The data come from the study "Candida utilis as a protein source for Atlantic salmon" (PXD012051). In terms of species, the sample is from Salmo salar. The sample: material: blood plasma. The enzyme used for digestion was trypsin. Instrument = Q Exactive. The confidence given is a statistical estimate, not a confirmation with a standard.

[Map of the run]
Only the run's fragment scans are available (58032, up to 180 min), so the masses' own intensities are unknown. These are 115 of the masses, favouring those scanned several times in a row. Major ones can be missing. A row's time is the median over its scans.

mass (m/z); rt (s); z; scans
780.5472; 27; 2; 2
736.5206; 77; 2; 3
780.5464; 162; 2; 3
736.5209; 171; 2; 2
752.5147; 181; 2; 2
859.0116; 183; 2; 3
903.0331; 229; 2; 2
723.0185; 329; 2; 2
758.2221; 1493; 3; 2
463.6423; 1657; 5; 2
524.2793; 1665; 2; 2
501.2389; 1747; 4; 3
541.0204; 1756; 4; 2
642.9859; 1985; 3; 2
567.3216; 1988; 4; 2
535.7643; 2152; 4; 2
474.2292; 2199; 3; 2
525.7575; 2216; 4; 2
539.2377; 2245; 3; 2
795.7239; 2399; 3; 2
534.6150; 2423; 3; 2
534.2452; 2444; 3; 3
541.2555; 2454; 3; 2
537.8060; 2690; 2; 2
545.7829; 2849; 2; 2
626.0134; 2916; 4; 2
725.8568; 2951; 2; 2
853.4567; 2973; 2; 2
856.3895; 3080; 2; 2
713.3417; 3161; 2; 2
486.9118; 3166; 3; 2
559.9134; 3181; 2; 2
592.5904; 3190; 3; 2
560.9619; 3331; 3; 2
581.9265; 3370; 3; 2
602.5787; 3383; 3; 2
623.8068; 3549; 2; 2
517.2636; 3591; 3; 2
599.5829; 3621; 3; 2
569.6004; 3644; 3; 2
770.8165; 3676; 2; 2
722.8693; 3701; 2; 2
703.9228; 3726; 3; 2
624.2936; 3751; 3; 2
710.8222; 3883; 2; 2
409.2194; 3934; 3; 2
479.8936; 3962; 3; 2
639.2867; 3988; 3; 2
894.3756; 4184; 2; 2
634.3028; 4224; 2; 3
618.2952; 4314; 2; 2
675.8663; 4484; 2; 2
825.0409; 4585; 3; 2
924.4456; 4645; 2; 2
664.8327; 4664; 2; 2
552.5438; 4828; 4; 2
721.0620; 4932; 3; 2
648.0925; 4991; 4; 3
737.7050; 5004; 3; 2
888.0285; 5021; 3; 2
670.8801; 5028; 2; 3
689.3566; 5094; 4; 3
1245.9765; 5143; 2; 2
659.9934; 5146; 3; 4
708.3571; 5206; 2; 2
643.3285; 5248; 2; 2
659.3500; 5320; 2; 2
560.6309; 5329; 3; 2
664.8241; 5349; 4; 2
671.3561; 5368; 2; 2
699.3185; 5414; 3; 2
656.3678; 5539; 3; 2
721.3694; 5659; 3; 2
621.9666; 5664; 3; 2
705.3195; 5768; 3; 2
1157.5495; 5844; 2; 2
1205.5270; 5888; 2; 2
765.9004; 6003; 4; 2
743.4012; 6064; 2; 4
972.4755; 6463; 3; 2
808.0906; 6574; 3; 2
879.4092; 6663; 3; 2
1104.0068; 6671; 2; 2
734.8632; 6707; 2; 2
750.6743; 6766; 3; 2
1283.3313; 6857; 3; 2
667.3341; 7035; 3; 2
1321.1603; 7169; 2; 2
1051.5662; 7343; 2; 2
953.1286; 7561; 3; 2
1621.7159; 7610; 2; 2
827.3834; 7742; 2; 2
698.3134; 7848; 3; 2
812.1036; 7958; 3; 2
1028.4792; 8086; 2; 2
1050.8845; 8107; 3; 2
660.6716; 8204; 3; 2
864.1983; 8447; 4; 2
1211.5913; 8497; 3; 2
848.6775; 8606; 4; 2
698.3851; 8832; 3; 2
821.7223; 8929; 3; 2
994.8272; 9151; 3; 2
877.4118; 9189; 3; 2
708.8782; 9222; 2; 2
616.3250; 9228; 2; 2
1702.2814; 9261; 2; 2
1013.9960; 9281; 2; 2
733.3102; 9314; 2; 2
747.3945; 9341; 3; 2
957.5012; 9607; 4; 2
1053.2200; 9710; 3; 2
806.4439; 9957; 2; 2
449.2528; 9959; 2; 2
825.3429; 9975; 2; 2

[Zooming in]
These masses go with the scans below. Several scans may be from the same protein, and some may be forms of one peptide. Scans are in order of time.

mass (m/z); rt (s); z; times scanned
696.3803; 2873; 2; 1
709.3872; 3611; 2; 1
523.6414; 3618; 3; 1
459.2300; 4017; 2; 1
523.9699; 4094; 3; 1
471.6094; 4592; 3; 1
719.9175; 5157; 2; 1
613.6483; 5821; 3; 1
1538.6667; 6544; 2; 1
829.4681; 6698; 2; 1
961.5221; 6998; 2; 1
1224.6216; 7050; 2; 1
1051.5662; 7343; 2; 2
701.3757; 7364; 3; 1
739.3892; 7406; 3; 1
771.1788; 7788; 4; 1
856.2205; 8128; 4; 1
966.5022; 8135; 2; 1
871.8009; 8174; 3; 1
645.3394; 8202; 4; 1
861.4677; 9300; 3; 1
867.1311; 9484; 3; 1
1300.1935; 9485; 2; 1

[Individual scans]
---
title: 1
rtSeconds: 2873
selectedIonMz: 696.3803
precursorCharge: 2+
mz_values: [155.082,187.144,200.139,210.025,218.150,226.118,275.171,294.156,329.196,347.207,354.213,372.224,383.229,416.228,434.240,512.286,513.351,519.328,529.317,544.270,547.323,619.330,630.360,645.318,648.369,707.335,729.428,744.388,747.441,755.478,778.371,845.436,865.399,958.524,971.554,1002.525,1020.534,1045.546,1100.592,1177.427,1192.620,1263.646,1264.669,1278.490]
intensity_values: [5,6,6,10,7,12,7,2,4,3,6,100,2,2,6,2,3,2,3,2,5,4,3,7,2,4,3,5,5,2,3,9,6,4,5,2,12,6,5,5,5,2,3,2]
Sequence: KAFSLTVTGDPGAK
Estimated confidence: high
Ions assigned: 155.082: internal PG; 200.139: b2; 218.150: y2; 226.118: internal PGA; 275.171: y3; 329.196: b3-H2O; 347.207: b3; 354.213: y4-H2O; 372.224: y4; 416.228: b4-H2O; 434.240: b4; 519.328: a5; 529.317: b5-H2O; 544.270: y6; 547.323: b5; 630.360: b6-H2O; 645.318: y7; 648.369: b6; 729.428: b7-H2O; 744.388: y8; 747.441: b7; 845.436: y9; 958.524: y10; 1002.525: b10-H2O; 1020.534: b10; 1045.546: y11; 1192.620: y12; 1263.646: y13

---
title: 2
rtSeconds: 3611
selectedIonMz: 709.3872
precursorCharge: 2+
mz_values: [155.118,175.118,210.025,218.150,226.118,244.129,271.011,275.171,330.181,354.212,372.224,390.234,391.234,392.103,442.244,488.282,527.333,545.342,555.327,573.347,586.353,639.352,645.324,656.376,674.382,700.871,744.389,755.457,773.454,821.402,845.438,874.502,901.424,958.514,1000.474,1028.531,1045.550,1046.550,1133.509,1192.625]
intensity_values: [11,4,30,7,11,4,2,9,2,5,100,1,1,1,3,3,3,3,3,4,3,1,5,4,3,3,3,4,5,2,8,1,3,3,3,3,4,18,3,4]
Compared with scan 1, the neutral mass is about 26.01 Da heavier. Recurring here: scan 1's y3, y4, y7, y8, y9, y10, y11 and y12. Shifted by that mass: scan 1's b6 to 674.382, b7 to 773.454, b10 to 1046.550.
Sequence: (+26.02)-KAFSLTVTGDPGAK
Estimated confidence: fairly high
Ions assigned: 155.118: b1; 218.150: y2; 226.118: internal PGA; 275.171: y3; 354.212: y4-H2O; 372.224: y4; 442.244: b4-H2O; 555.327: b5-H2O; 645.324: y7; 656.376: b6-H2O; 674.382: b6; 700.871: prec-NH3++; 744.389: y8; 773.454: b7; 845.438: y9; 874.502: b8; 958.514: y10; 1028.531: b10-H2O; 1045.550: y11; 1046.550: b10; 1192.625: y12

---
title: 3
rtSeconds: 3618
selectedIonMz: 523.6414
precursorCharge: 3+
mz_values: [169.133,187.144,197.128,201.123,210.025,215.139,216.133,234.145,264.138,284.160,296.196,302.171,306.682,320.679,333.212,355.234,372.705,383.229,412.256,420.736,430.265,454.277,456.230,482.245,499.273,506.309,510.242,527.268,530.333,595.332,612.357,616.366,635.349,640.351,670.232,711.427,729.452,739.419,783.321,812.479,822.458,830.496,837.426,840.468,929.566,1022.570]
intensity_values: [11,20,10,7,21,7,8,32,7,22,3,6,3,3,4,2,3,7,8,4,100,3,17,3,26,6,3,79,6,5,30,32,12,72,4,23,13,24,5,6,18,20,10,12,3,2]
Sequence: RQGNALVTLSVPVSK
Estimated confidence: high
Ions assigned: 169.133: internal VP-CO; 187.144: internal TL-CO; 197.128: internal VP; 201.123: internal VT; 215.139: internal TL; 216.133: y2-H2O; 234.145: y2; 264.138: b5++; 284.160: internal SVP; 296.196: internal VPV; 302.171: internal TLS; 320.679: b6++; 333.212: y3; 383.229: internal SVPV; 412.256: y4-H2O; 420.736: b8++; 430.265: y4; 456.230: b4; 499.273: a5; 510.242: b5-NH3; 527.268: b5; 612.357: a6; 616.366: y6; 640.351: b6; 711.427: a7; 729.452: y7; 739.419: b7; 812.479: y8-H2O; 822.458: b8-H2O; 830.496: y8; 840.468: b8; 929.566: y9; 1022.570: b10-H2O

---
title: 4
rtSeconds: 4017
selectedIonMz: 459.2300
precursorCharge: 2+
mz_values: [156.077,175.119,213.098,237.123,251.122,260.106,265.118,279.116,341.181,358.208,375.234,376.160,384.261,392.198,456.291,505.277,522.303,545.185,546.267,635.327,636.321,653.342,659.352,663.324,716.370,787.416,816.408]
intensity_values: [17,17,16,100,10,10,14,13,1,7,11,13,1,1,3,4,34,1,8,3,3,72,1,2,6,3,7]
Sequence: TYMFLSR
Estimated confidence: high
Ions assigned: 175.119: y1; 237.123: a2; 251.122: internal MF-CO; 265.118: b2; 279.116: internal MF; 358.208: y3-NH3; 375.234: y3; 392.198: internal MFL; 505.277: y4-NH3; 522.303: y4; 635.327: y5-H2O; 636.321: y5-NH3; 653.342: y5; 816.408: y6

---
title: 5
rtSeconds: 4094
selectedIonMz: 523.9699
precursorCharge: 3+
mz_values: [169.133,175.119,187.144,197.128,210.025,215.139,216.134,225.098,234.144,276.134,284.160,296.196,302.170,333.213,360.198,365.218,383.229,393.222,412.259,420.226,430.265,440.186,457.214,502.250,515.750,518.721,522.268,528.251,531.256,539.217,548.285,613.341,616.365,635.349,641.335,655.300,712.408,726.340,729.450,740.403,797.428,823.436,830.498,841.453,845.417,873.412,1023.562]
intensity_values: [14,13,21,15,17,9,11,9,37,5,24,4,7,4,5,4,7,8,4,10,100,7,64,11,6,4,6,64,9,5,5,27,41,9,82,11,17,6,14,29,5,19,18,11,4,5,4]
Compared with scan 3, this peptide measures about 0.99 Da heavier. Recurring here: scan 3's y2, y3, y4, y6, y7 and y8. Shifted by that mass: that scan's b4 to 457.214, b5 to 528.251, b6 to 641.335, b7 to 740.403, b8 to 841.453.
Sequence: RQGN(+0.98)ALVTLSVPVSK
Estimated confidence: medium
Could also be: RQ(+0.98)GNALVTLSVPVSK (very low)
Ions assigned, assuming the first: 169.133: internal VP-CO; 187.144: internal TL-CO; 197.128: internal VP; 215.139: internal TL; 216.134: y2-H2O; 234.144: y2; 284.160: internal SVP; 296.196: internal VPV; 302.170: internal TLS; 333.213: y3; 383.229: internal SVPV; 412.259: y4-H2O; 430.265: y4; 440.186: b4-NH3; 457.214: b4; 528.251: b5; 613.341: a6; 616.365: y6; 641.335: b6; 712.408: a7; 729.450: y7; 740.403: b7; 823.436: b8-H2O; 830.498: y8; 841.453: b8; 1023.562: b10-H2O

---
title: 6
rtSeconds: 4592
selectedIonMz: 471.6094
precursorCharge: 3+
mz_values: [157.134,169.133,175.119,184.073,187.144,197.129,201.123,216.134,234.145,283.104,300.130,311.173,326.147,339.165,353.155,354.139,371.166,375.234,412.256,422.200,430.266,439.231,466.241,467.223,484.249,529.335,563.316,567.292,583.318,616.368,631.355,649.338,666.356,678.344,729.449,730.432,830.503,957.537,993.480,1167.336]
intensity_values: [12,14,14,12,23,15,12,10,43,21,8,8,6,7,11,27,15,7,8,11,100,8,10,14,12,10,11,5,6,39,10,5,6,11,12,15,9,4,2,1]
Compared with scan 3, this peptide measures about 156.10 Da lighter. Shared peaks include scan 3's y2, y4, y6, y7 and y8. Moved by the same mass: that scan's b4 to 300.130 (b3 here), b5 to 371.166 (b4 here), b6 to 484.249 (b5 here), b7 to 583.318 (b6 here).
Sequence: QGNALVTLSVPVSK
Estimated confidence: high
Ions assigned: 169.133: internal VP-CO; 197.129: internal VP; 201.123: internal VT; 216.134: y2-H2O; 234.145: y2; 283.104: b3-NH3; 300.130: b3; 353.155: b4-H2O; 354.139: b4-NH3; 371.166: b4; 412.256: y4-H2O; 430.266: y4; 466.241: b5-H2O; 467.223: b5-NH3; 484.249: b5; 529.335: y5; 583.318: b6; 616.368: y6; 666.356: b7-H2O; 729.449: y7; 830.503: y8
Probably mixed in: ALSFSEVDSTSLR, 3+, precursor 471.24. Ions: 175.119: y1; 375.234: y3; 563.316: y5; 678.344: y6; 993.480: y9

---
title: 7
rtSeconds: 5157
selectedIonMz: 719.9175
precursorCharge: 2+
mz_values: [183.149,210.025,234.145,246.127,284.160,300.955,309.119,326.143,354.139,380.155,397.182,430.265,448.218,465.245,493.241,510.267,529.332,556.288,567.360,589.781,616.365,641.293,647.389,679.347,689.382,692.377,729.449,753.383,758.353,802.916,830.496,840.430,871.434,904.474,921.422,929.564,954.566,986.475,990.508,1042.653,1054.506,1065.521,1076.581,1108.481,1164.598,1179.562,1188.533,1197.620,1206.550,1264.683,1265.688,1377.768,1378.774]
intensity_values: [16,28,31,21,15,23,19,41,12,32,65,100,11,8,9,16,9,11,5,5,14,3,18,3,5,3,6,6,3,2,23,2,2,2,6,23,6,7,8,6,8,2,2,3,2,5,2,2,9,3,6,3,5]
Compared with scan 6, the neutral mass is about 26.01 Da heavier. The peaks in common include scan 6's y2, y4, y5, y6, y7 and y8. Shifted by that mass: scan 6's b3 to 326.143, b4 to 397.182, b5 to 510.267.
Sequence: (+26.02)-QGNALVTLSVPVSK
Estimated confidence: fairly high
Ions assigned: 234.145: y2; 284.160: internal SVP; 309.119: b3-NH3; 326.143: b3; 380.155: b4-NH3; 397.182: b4; 430.265: y4; 493.241: b5-NH3; 510.267: b5; 529.332: y5; 616.365: y6; 692.377: b7-H2O; 729.449: y7; 830.496: y8; 929.564: y9; 1042.653: y10

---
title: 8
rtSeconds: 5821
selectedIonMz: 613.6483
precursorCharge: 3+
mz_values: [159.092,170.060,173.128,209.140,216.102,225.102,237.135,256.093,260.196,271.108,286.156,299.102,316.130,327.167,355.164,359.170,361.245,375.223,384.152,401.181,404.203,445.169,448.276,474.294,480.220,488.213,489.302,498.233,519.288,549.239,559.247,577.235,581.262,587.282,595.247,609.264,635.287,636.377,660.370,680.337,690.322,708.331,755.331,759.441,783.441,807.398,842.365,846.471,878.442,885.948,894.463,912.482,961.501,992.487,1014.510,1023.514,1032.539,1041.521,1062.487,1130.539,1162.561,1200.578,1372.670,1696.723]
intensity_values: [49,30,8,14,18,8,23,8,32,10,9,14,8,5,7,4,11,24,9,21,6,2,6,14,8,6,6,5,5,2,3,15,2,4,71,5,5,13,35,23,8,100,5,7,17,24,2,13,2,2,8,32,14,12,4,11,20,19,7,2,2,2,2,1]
Sequence: HVGADDLVADSVWVDIK
Estimated confidence: high
Ions assigned: 159.092: imm(W); 209.140: a2; 237.135: b2; 260.196: y2; 286.156: internal VW; 375.223: y3; 401.181: internal WVD; 404.203: b8++; 474.294: y4; 480.220: b5; 488.213: internal DSVW; 577.235: b6-H2O; 595.247: b6; 660.370: y5; 680.337: a7; 690.322: b7-H2O; 708.331: b7; 759.441: y6; 807.398: b8; 846.471: y7; 878.442: b9; 961.501: y8; 1032.539: y9; 1062.487: b11-H2O

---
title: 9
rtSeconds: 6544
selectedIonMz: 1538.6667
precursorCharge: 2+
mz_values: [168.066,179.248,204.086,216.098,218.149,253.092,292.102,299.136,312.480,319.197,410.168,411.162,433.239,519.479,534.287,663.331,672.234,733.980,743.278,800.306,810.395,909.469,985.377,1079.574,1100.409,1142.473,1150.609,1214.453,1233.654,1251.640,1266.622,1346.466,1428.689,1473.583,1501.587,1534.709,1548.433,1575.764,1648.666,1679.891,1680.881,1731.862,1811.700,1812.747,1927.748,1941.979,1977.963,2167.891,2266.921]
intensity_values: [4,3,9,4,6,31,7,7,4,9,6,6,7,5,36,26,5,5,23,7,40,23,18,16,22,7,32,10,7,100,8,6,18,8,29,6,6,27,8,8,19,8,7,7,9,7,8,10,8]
Sequence: HDTGC(+57.02)TAGGGADNMGVFYDAGLVFETNTAK
Estimated confidence: high
Ions assigned: 216.098: internal TN; 218.149: y2; 253.092: b2; 319.197: y3; 411.162: b4; 433.239: y4; 534.287: y5; 663.331: y6; 672.234: b6; 743.278: b7; 800.306: b8; 810.395: y7; 909.469: y8; 985.377: b11; 1079.574: y10; 1100.409: b12; 1150.609: y11; 1214.453: b13; 1428.689: y13; 1473.583: a16; 1501.587: b16; 1575.764: y14; 1648.666: b17; 1731.862: y16; 1811.700: b18; 2167.891: b22; 2266.921: b23

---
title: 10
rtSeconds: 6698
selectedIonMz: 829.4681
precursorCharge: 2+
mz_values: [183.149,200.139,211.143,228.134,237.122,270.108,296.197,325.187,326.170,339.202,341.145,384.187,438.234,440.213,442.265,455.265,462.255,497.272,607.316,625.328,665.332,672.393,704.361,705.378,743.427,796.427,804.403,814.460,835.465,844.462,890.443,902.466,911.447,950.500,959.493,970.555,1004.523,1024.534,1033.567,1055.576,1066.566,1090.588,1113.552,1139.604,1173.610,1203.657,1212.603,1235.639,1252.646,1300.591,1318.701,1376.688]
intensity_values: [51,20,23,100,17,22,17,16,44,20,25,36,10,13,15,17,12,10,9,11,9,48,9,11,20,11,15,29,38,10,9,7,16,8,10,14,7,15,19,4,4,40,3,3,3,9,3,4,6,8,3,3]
Sequence: INLNLGPTPIQIHDL
Estimated confidence: high
Ions assigned: 200.139: a2; 228.134: b2; 339.202: internal PIQ; 384.187: y3; 438.234: b4-NH3; 455.265: b4; 497.272: y4; 607.316: y5-H2O; 625.328: y5; 835.465: y7; 1033.567: y9; 1090.588: y10

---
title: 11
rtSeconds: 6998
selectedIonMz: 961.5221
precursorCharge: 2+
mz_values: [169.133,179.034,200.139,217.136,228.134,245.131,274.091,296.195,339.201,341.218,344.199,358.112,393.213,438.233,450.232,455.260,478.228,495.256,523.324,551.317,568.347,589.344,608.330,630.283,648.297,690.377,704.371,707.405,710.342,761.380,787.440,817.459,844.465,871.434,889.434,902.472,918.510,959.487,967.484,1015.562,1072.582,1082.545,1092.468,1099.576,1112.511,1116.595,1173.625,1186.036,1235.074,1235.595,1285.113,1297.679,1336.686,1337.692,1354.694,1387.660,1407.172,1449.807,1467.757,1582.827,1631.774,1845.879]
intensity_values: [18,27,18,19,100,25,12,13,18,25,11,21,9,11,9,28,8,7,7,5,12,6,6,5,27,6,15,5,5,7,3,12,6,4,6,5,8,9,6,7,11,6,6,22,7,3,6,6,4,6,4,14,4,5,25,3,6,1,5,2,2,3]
Relative to scan 10, this peptide measures about 264.11 Da heavier. The peaks in common include scan 10's b2 and b4. Shifted by that mass: scan 10's y3 to 648.297 (y5 here), y4 to 761.380 (y6 here), y5 to 889.434 (y7 here), y7 to 1099.576 (y9 here), y9 to 1297.679 (y11 here).
Sequence: INLNLGPTPIQIHDLTY
Estimated confidence: high
Ions assigned: 200.139: a2; 228.134: b2; 339.201: internal PIQ; 341.218: b3; 438.233: b4-NH3; 455.260: b4; 551.317: b5-NH3; 568.347: b5; 589.344: internal PIQIH; 630.283: y5-H2O; 648.297: y5; 704.371: internal PIQIHD; 761.380: y6; 871.434: y7-H2O; 889.434: y7; 1082.545: y9-NH3; 1099.576: y9; 1297.679: y11; 1336.686: y12-H2O; 1337.692: y12-H2O iso1; 1354.694: y12

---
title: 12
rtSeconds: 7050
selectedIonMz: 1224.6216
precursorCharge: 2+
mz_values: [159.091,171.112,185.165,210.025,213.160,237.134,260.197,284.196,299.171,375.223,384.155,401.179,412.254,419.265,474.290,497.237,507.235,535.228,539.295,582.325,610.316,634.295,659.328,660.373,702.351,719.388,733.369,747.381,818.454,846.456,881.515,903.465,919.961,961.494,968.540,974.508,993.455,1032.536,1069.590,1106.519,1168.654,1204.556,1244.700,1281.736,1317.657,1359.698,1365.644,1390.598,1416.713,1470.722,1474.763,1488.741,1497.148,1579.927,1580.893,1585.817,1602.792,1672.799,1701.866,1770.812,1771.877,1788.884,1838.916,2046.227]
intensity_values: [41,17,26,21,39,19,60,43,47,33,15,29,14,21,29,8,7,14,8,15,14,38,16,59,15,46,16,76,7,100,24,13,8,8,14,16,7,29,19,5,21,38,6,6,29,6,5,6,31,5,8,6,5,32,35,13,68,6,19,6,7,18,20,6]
Relative to scan 8, the neutral mass is about 609.31 Da heavier. The peaks in common include that scan's y2, y3, y4, y5, y8 and y9. Moved by the same mass: that scan's b2 to 846.456 (b7 here), b6 to 1204.556 (b11 here), b7 to 1317.657 (b12 here), b8 to 1416.713 (b13 here).
Sequence: IVAYYHVGADDLVADSVWVDIK
Estimated confidence: high
Ions assigned: 159.091: imm(W); 171.112: internal VA; 185.165: a2; 213.160: b2; 237.134: internal HV; 260.197: y2; 284.196: b3; 375.223: y3; 401.179: internal WVD; 474.290: y4; 497.237: internal VAYY; 535.228: internal AYYH; 582.325: a5; 610.316: b5; 659.328: b12++; 660.373: y5; 719.388: a6; 747.381: b6; 818.454: a7; 846.456: b7; 903.465: b8; 919.961: y17++; 961.494: y8; 974.508: b9; 1032.536: y9; 1204.556: b11; 1244.700: y11; 1317.657: b12; 1359.698: y12; 1416.713: b13; 1474.763: y13; 1602.792: b15; 1701.866: y16; 1788.884: b17; 1838.916: y17

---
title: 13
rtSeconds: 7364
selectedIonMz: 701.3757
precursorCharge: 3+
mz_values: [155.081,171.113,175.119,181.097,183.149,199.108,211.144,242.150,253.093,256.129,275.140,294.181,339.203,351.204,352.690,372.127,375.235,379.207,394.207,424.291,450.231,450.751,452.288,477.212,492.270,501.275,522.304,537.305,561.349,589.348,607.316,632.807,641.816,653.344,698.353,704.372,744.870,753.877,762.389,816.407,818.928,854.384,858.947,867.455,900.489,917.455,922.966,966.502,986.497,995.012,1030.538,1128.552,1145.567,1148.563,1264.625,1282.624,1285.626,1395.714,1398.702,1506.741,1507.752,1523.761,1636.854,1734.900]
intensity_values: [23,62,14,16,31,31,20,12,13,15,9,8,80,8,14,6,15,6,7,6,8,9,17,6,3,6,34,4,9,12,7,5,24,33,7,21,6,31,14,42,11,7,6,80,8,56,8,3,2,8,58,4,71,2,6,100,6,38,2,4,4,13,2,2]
Compared with scan 4, the neutral mass is about 1184.66 Da heavier. Shared peaks include that scan's y1, y3, y4, y5 and y6.
Sequence: LGPTPIQIHDLTYMFLSR
Estimated confidence: high
Ions assigned: 155.081: internal GP; 171.113: b2; 175.119: y1; 181.097: internal PT-H2O; 183.149: internal PI-CO; 199.108: internal PT; 211.144: internal PI; 242.150: internal IQ; 253.093: internal HD; 256.129: internal GPT; 339.203: internal PIQ; 351.204: b4-H2O; 375.235: y3; 379.207: internal QIH; 452.288: internal PIQI; 522.304: y4; 537.305: internal PTPIQ; 589.348: internal PIQIH; 632.807: y10-H2O++; 641.816: y10++; 653.344: y5; 698.353: y11++; 704.372: internal PIQIHD; 753.877: y12-NH3++; 762.389: y12++; 816.407: y6; 818.928: y13++; 858.947: y14-NH3++; 867.455: y14++; 917.455: y7; 966.502: y16++; 986.497: y17-NH3++; 995.012: y17++; 1030.538: y8; 1145.567: y9; 1264.625: y10-H2O; 1282.624: y10; 1395.714: y11; 1506.741: y12-NH3; 1507.752: y12-NH3 iso1; 1523.761: y12; 1636.854: y13

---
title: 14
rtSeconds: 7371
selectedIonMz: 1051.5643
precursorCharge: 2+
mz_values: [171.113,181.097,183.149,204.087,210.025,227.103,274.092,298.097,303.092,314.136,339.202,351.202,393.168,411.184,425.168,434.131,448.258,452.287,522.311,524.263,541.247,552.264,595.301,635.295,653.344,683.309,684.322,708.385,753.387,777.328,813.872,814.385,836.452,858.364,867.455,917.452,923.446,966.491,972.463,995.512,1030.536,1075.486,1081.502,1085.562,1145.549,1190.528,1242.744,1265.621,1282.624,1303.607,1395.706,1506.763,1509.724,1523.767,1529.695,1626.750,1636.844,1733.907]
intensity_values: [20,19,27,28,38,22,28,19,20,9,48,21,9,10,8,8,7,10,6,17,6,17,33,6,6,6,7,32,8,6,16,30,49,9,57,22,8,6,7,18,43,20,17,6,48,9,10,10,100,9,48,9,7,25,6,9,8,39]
Same neutral mass as scan 13, in a different charge state and at about the same time. The peaks in common include scan 13's y5, y7, y8, y10, y11, y12, y13 and y14++.
Sequence: LGPTPIQIHDLTYMFLSR
Estimated confidence: high
Ions assigned: 171.113: b2; 339.202: internal PIQ; 351.202: b4-H2O; 448.258: b5-H2O; 452.287: internal PIQI; 653.344: y5; 753.387: y12-H2O++; 867.455: y14++; 917.452: y7; 1030.536: y8; 1282.624: y10; 1395.706: y11; 1523.767: y12; 1636.844: y13; 1733.907: y14

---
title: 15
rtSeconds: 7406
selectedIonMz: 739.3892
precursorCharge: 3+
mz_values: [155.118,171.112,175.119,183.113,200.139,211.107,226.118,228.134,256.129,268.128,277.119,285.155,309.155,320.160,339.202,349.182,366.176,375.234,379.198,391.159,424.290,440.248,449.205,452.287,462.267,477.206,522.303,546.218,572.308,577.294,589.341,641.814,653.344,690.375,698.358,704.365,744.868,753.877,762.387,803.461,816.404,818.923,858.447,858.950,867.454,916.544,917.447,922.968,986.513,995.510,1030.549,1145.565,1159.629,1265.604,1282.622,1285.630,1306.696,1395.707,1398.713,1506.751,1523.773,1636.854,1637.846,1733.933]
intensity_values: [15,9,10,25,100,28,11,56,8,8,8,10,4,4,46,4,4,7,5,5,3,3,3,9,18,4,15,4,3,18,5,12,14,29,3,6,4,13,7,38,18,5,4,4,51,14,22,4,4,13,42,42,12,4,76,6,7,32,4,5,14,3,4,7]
Compared with scan 14, this peptide measures about 114.03 Da heavier. Shared peaks include that scan's y5, y7, y10, y11, y12, y13 and y14++.
Sequence: NLGPTPIQIHDLTYMFLSR
Estimated confidence: high
Ions assigned: 171.112: internal LG; 175.119: y1; 200.139: a2; 211.107: b2-NH3; 228.134: b2; 256.129: internal GPT; 268.128: b3-NH3; 285.155: b3; 339.202: internal PIQ; 366.176: internal IHD; 375.234: y3; 440.248: internal TPIQ; 452.287: internal PIQI; 522.303: y4; 589.341: internal PIQIH; 641.814: y10++; 653.344: y5; 698.358: y11++; 753.877: y12-NH3++; 762.387: y12++; 816.404: y6; 818.923: y13++; 858.447: y14-H2O++; 858.950: y14-H2O++ iso1; 867.454: y14++; 917.447: y7; 1145.565: y9; 1265.604: y10-NH3; 1282.622: y10; 1395.707: y11; 1506.751: y12-NH3; 1523.773: y12; 1636.854: y13; 1637.846: y13 iso1

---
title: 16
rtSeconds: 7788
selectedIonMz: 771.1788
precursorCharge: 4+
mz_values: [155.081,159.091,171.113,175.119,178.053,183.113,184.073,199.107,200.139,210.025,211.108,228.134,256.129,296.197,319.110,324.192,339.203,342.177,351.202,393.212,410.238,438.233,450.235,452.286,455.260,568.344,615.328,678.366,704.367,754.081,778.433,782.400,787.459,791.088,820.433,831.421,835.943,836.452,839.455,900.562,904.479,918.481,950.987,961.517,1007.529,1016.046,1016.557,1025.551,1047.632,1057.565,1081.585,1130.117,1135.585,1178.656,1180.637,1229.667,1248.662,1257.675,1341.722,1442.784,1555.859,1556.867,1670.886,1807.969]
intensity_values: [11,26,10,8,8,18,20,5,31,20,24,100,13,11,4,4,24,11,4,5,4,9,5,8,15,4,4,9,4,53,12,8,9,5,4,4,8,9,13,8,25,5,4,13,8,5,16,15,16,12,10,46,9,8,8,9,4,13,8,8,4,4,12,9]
Against scan 11, the neutral mass is about 1159.66 Da heavier. Recurring here: scan 11's b2, b4 and b5. Shifted by that mass: scan 11's y5 to 1807.969 (y15 here).
Sequence: INLNLGPTPIQIHDLTYMFLSRGQLVK
Estimated confidence: high
Ions assigned: 155.081: internal GP; 171.113: internal LG; 199.107: internal PT; 200.139: a2; 211.108: b2-NH3; 228.134: b2; 256.129: internal GPT; 324.192: b3-NH3; 339.203: internal PIQ; 342.177: internal NLN; 438.233: b4-NH3; 452.286: internal PIQI; 455.260: b4; 568.344: b5; 704.367: internal PIQIHD; 778.433: y13++; 835.943: y14++; 836.452: y14++ iso1; 900.562: y8; 904.479: y15++; 1016.046: y17-H2O++; 1016.557: b10-NH3; 1047.632: y9; 1081.585: y18++; 1130.117: y19++; 1178.656: y10; 1180.637: y20++; 1248.662: y22-H2O++; 1257.675: y22++; 1341.722: y11; 1442.784: y12; 1555.859: y13; 1556.867: y13 iso1; 1670.886: y14; 1807.969: y15

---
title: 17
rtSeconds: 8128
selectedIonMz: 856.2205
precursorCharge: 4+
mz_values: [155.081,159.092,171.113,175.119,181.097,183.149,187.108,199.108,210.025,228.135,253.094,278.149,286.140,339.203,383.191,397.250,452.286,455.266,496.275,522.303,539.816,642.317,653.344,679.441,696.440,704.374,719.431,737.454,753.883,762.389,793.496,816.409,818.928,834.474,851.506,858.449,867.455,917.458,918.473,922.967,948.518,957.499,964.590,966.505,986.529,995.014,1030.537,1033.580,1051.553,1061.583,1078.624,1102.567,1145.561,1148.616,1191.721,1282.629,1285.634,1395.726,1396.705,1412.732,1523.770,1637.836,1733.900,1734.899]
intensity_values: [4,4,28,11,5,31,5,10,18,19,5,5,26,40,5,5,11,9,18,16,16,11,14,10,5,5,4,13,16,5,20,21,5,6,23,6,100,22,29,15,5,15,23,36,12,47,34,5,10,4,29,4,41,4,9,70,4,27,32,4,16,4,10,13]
Sequence: INLNLGPTPIQIHDLTYMFLS(+27.99)RGQLVKVGR
Estimated confidence: very low
Ions assigned: 175.119: y1; 228.135: b2; 455.266: b4; 948.518: y16++

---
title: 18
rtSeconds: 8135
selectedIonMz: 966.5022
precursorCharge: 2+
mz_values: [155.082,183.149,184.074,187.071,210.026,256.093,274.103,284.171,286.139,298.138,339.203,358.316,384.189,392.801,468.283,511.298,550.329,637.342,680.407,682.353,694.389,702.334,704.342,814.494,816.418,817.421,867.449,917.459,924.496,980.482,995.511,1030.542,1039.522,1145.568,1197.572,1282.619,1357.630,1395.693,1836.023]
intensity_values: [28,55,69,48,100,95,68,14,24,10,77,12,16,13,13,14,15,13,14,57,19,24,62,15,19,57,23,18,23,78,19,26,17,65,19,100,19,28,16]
Compared with scan 13, the neutral mass is about 170.12 Da lighter. The peaks in common include scan 13's y6, y7, y8, y9, y10, y11 and y14++.
Sequence: PTPIQIHDLTYMFLSR
Estimated confidence: fairly high
Ions assigned: 816.418: y6; 867.449: y14++; 917.459: y7; 1030.542: y8; 1145.568: y9; 1282.619: y10; 1395.693: y11

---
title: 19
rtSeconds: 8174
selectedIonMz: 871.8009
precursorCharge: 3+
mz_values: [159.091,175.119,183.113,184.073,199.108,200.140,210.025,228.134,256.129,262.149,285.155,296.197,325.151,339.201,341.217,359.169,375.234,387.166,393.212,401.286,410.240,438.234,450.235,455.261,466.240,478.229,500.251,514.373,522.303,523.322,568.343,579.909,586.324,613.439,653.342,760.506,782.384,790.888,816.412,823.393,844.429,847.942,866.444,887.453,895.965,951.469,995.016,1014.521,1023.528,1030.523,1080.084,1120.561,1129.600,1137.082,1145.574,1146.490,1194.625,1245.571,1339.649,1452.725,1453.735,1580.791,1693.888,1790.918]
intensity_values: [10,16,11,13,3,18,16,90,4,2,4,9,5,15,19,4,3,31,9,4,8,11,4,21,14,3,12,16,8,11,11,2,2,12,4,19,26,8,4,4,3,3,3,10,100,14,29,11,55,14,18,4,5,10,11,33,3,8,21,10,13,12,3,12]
Relative to scan 15, the neutral mass is about 397.24 Da heavier. The peaks in common include that scan's y1, y3, y4, y5, y6 and y9.
Sequence: INLNLGPTPIQIH(+57.02)DLTYMFLSR
Estimated confidence: fairly high
Ions assigned: 175.119: y1; 199.108: internal PT; 200.140: a2; 228.134: b2; 256.129: internal GPT; 262.149: y2; 285.155: internal NLG; 339.201: internal PIQ; 341.217: b3; 375.234: y3; 438.234: b4-NH3; 455.261: b4; 522.303: y4; 568.343: b5; 653.342: y5; 782.384: y12-NH3++; 790.888: y12++; 816.412: y6; 887.453: y14-NH3++; 895.965: y14++; 995.016: y16++; 1014.521: y17-H2O++; 1023.528: y17++; 1030.523: y8; 1080.084: y18++; 1137.082: y19++; 1145.574: y9; 1339.649: y10; 1452.725: y11; 1453.735: y11 iso1; 1580.791: y12; 1693.888: y13; 1790.918: y14

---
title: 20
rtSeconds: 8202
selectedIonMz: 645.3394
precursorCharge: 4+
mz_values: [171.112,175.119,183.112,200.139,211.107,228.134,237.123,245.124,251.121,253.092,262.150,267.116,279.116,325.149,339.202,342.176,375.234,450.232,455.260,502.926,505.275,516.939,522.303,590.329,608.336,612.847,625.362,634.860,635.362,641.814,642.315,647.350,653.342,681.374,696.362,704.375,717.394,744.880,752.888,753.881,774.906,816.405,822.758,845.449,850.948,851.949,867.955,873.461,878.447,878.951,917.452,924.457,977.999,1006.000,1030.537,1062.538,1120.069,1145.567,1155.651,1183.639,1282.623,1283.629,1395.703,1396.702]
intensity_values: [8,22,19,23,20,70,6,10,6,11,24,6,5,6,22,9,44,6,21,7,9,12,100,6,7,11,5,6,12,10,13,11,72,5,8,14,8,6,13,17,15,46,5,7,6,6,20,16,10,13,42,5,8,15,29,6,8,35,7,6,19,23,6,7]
Sequence: no peptide assigned

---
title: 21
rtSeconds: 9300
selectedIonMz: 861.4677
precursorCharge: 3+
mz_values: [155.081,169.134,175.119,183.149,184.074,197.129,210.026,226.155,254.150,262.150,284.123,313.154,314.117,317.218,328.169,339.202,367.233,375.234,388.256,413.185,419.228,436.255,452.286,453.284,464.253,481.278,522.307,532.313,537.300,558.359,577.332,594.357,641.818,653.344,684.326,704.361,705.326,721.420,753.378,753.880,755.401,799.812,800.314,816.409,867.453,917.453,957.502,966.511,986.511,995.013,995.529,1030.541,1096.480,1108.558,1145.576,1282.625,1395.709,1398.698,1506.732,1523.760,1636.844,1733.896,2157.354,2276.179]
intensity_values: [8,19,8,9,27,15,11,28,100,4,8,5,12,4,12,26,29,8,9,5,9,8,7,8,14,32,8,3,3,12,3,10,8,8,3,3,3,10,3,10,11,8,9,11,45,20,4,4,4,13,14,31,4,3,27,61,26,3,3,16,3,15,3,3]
Against scan 19, this peptide measures about 31.00 Da lighter. Shared peaks include scan 19's y1, y2, y3, y4, y5, y6, y8 and y9.
Sequence: (+26.02)-INLNLGPTPIQIHDLTYMFLSR
Estimated confidence: fairly high
Ions assigned: 155.081: internal GP; 175.119: y1; 226.155: a2; 254.150: b2; 262.150: y2; 339.202: internal PIQ; 367.233: b3; 375.234: y3; 452.286: internal PIQI; 453.284: a4; 464.253: b4-NH3; 481.278: b4; 522.307: y4; 537.300: internal PTPIQ; 577.332: b5-NH3; 594.357: b5; 641.818: y10++; 653.344: y5; 753.378: y12-H2O++; 753.880: y12-NH3++; 816.409: y6; 867.453: y14++; 917.453: y7; 957.502: y16-H2O++; 966.511: y16++; 986.511: y17-NH3++; 995.013: y17++; 1030.541: y8; 1145.576: y9; 1282.625: y10; 1395.709: y11; 1506.732: y12-NH3; 1523.760: y12; 1636.844: y13; 1733.896: y14

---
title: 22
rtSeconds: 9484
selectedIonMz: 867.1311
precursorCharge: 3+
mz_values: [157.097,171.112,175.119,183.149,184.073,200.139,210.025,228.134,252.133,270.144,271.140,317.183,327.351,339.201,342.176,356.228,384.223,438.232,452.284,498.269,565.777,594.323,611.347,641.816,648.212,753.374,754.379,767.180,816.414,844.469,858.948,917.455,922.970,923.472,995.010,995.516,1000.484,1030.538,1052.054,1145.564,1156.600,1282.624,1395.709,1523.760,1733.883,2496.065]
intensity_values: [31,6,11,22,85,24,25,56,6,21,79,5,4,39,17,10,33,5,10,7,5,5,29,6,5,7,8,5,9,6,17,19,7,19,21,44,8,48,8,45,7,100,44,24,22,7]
Relative to scan 19, this peptide measures about 14.01 Da lighter. Recurring here: scan 19's y1, y6, y8 and y9.
Sequence: (+43.01)-INLNLGPTPIQIHDLTYMFLSR
Estimated confidence: fairly high
Ions assigned: 157.097: b1; 171.112: internal LG; 175.119: y1; 200.139: internal NL-CO; 228.134: internal NL; 271.140: b2; 339.201: internal PIQ; 342.176: internal NLN; 356.228: a3; 384.223: b3; 452.284: internal PIQI; 498.269: b4; 594.323: b5-NH3; 611.347: b5; 641.816: y10++; 753.374: y12-H2O++; 816.414: y6; 858.948: y14-NH3++; 917.455: y7; 995.010: y17++; 995.516: y17++ iso1; 1030.538: y8; 1145.564: y9; 1156.600: y20-NH3++; 1282.624: y10; 1395.709: y11; 1523.760: y12

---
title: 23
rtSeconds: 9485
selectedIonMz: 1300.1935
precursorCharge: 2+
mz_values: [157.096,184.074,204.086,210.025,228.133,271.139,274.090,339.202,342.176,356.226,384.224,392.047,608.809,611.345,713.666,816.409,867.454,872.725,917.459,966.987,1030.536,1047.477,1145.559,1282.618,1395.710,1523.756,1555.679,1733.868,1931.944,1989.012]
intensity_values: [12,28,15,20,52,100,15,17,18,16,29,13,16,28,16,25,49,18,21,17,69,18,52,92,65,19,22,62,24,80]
The same neutral mass as scan 22, at another charge and at about the same time. The peaks in common include scan 22's b5, y6, y7, y8, y9, y10, y11 and y12.
Sequence: (+43.01)-INLNLGPTPIQIHDLTYMFLSR
Estimated confidence: fairly high
Ions assigned: 157.096: b1; 228.133: internal NL; 271.139: b2; 339.202: internal PIQ; 342.176: internal NLN; 356.226: a3; 384.224: b3; 611.345: b5; 816.409: y6; 867.454: y14++; 917.459: y7; 1030.536: y8; 1145.559: y9; 1282.618: y10; 1395.710: y11; 1523.756: y12; 1989.012: y17

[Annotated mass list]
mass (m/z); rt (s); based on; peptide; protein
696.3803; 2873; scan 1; KAFSLTVTGDPGAK; Complement C3 (A0A1S3QRL5)
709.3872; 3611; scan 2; (+26.02)-KAFSLTVTGDPGAK; Complement C3 (A0A1S3QRL5)
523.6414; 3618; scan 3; RQGNALVTLSVPVSK; Complement C3 (A0A1S3QRL5)
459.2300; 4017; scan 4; TYMFLSR; Complement C3 (A0A1S3QRL5)
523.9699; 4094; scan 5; RQGN(+0.98)ALVTLSVPVSK (site uncertain); Complement C3 (A0A1S3QRL5)
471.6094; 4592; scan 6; QGNALVTLSVPVSK; Complement C3 (A0A1S3QRL5)
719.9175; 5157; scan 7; (+26.02)-QGNALVTLSVPVSK; Complement C3 (A0A1S3QRL5)
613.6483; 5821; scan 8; HVGADDLVADSVWVDIK; Complement C3 (A0A1S3QRL5)
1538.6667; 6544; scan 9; HDTGC(+57.02)TAGGGADNMGVFYDAGLVFETNTAK; Complement C3 (A0A1S3QRL5)
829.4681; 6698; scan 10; INLNLGPTPIQIHDL; Complement C3 (A0A1S3QRL5)
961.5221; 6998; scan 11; INLNLGPTPIQIHDLTY; Complement C3 (A0A1S3QRL5)
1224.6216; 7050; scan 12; IVAYYHVGADDLVADSVWVDIK; Complement C3 (A0A1S3QRL5)
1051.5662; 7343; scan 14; LGPTPIQIHDLTYMFLSR; Complement C3 (A0A1S3QRL5)
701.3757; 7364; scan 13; LGPTPIQIHDLTYMFLSR; Complement C3 (A0A1S3QRL5)
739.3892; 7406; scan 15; NLGPTPIQIHDLTYMFLSR; Complement C3 (A0A1S3QRL5)
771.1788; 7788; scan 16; INLNLGPTPIQIHDLTYMFLSRGQLVK; Complement C3 (A0A1S3QRL5)
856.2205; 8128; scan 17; INLNLGPTPIQIHDLTYMFLS(+27.99)RGQLVKVGR (only a guess); Complement C3 (A0A1S3QRL5), if the peptide is right
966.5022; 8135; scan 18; PTPIQIHDLTYMFLSR; Complement C3 (A0A1S3QRL5)
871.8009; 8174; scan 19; INLNLGPTPIQIH(+57.02)DLTYMFLSR; Complement C3 (A0A1S3QRL5)
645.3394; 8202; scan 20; unknown; -
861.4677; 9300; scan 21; (+26.02)-INLNLGPTPIQIHDLTYMFLSR; Complement C3 (A0A1S3QRL5)
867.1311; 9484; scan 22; (+43.01)-INLNLGPTPIQIHDLTYMFLSR; Complement C3 (A0A1S3QRL5)
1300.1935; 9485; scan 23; (+43.01)-INLNLGPTPIQIHDLTYMFLSR; Complement C3 (A0A1S3QRL5)

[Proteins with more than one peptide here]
- Scans 1, 2, 3, 4, 5, 6, 7, 8, 9, 10, 11, 12, 13, 14, 15, 16, 18, 19, 21, 22 and 23: 14 peptides of Complement C3 (LOC106595495, A0A1S3QRL5). These scans cover residues 483-509, 515-529, 537-558, 580-593 and 624-653 of its 1664 residues. Scan 17 may belong here too.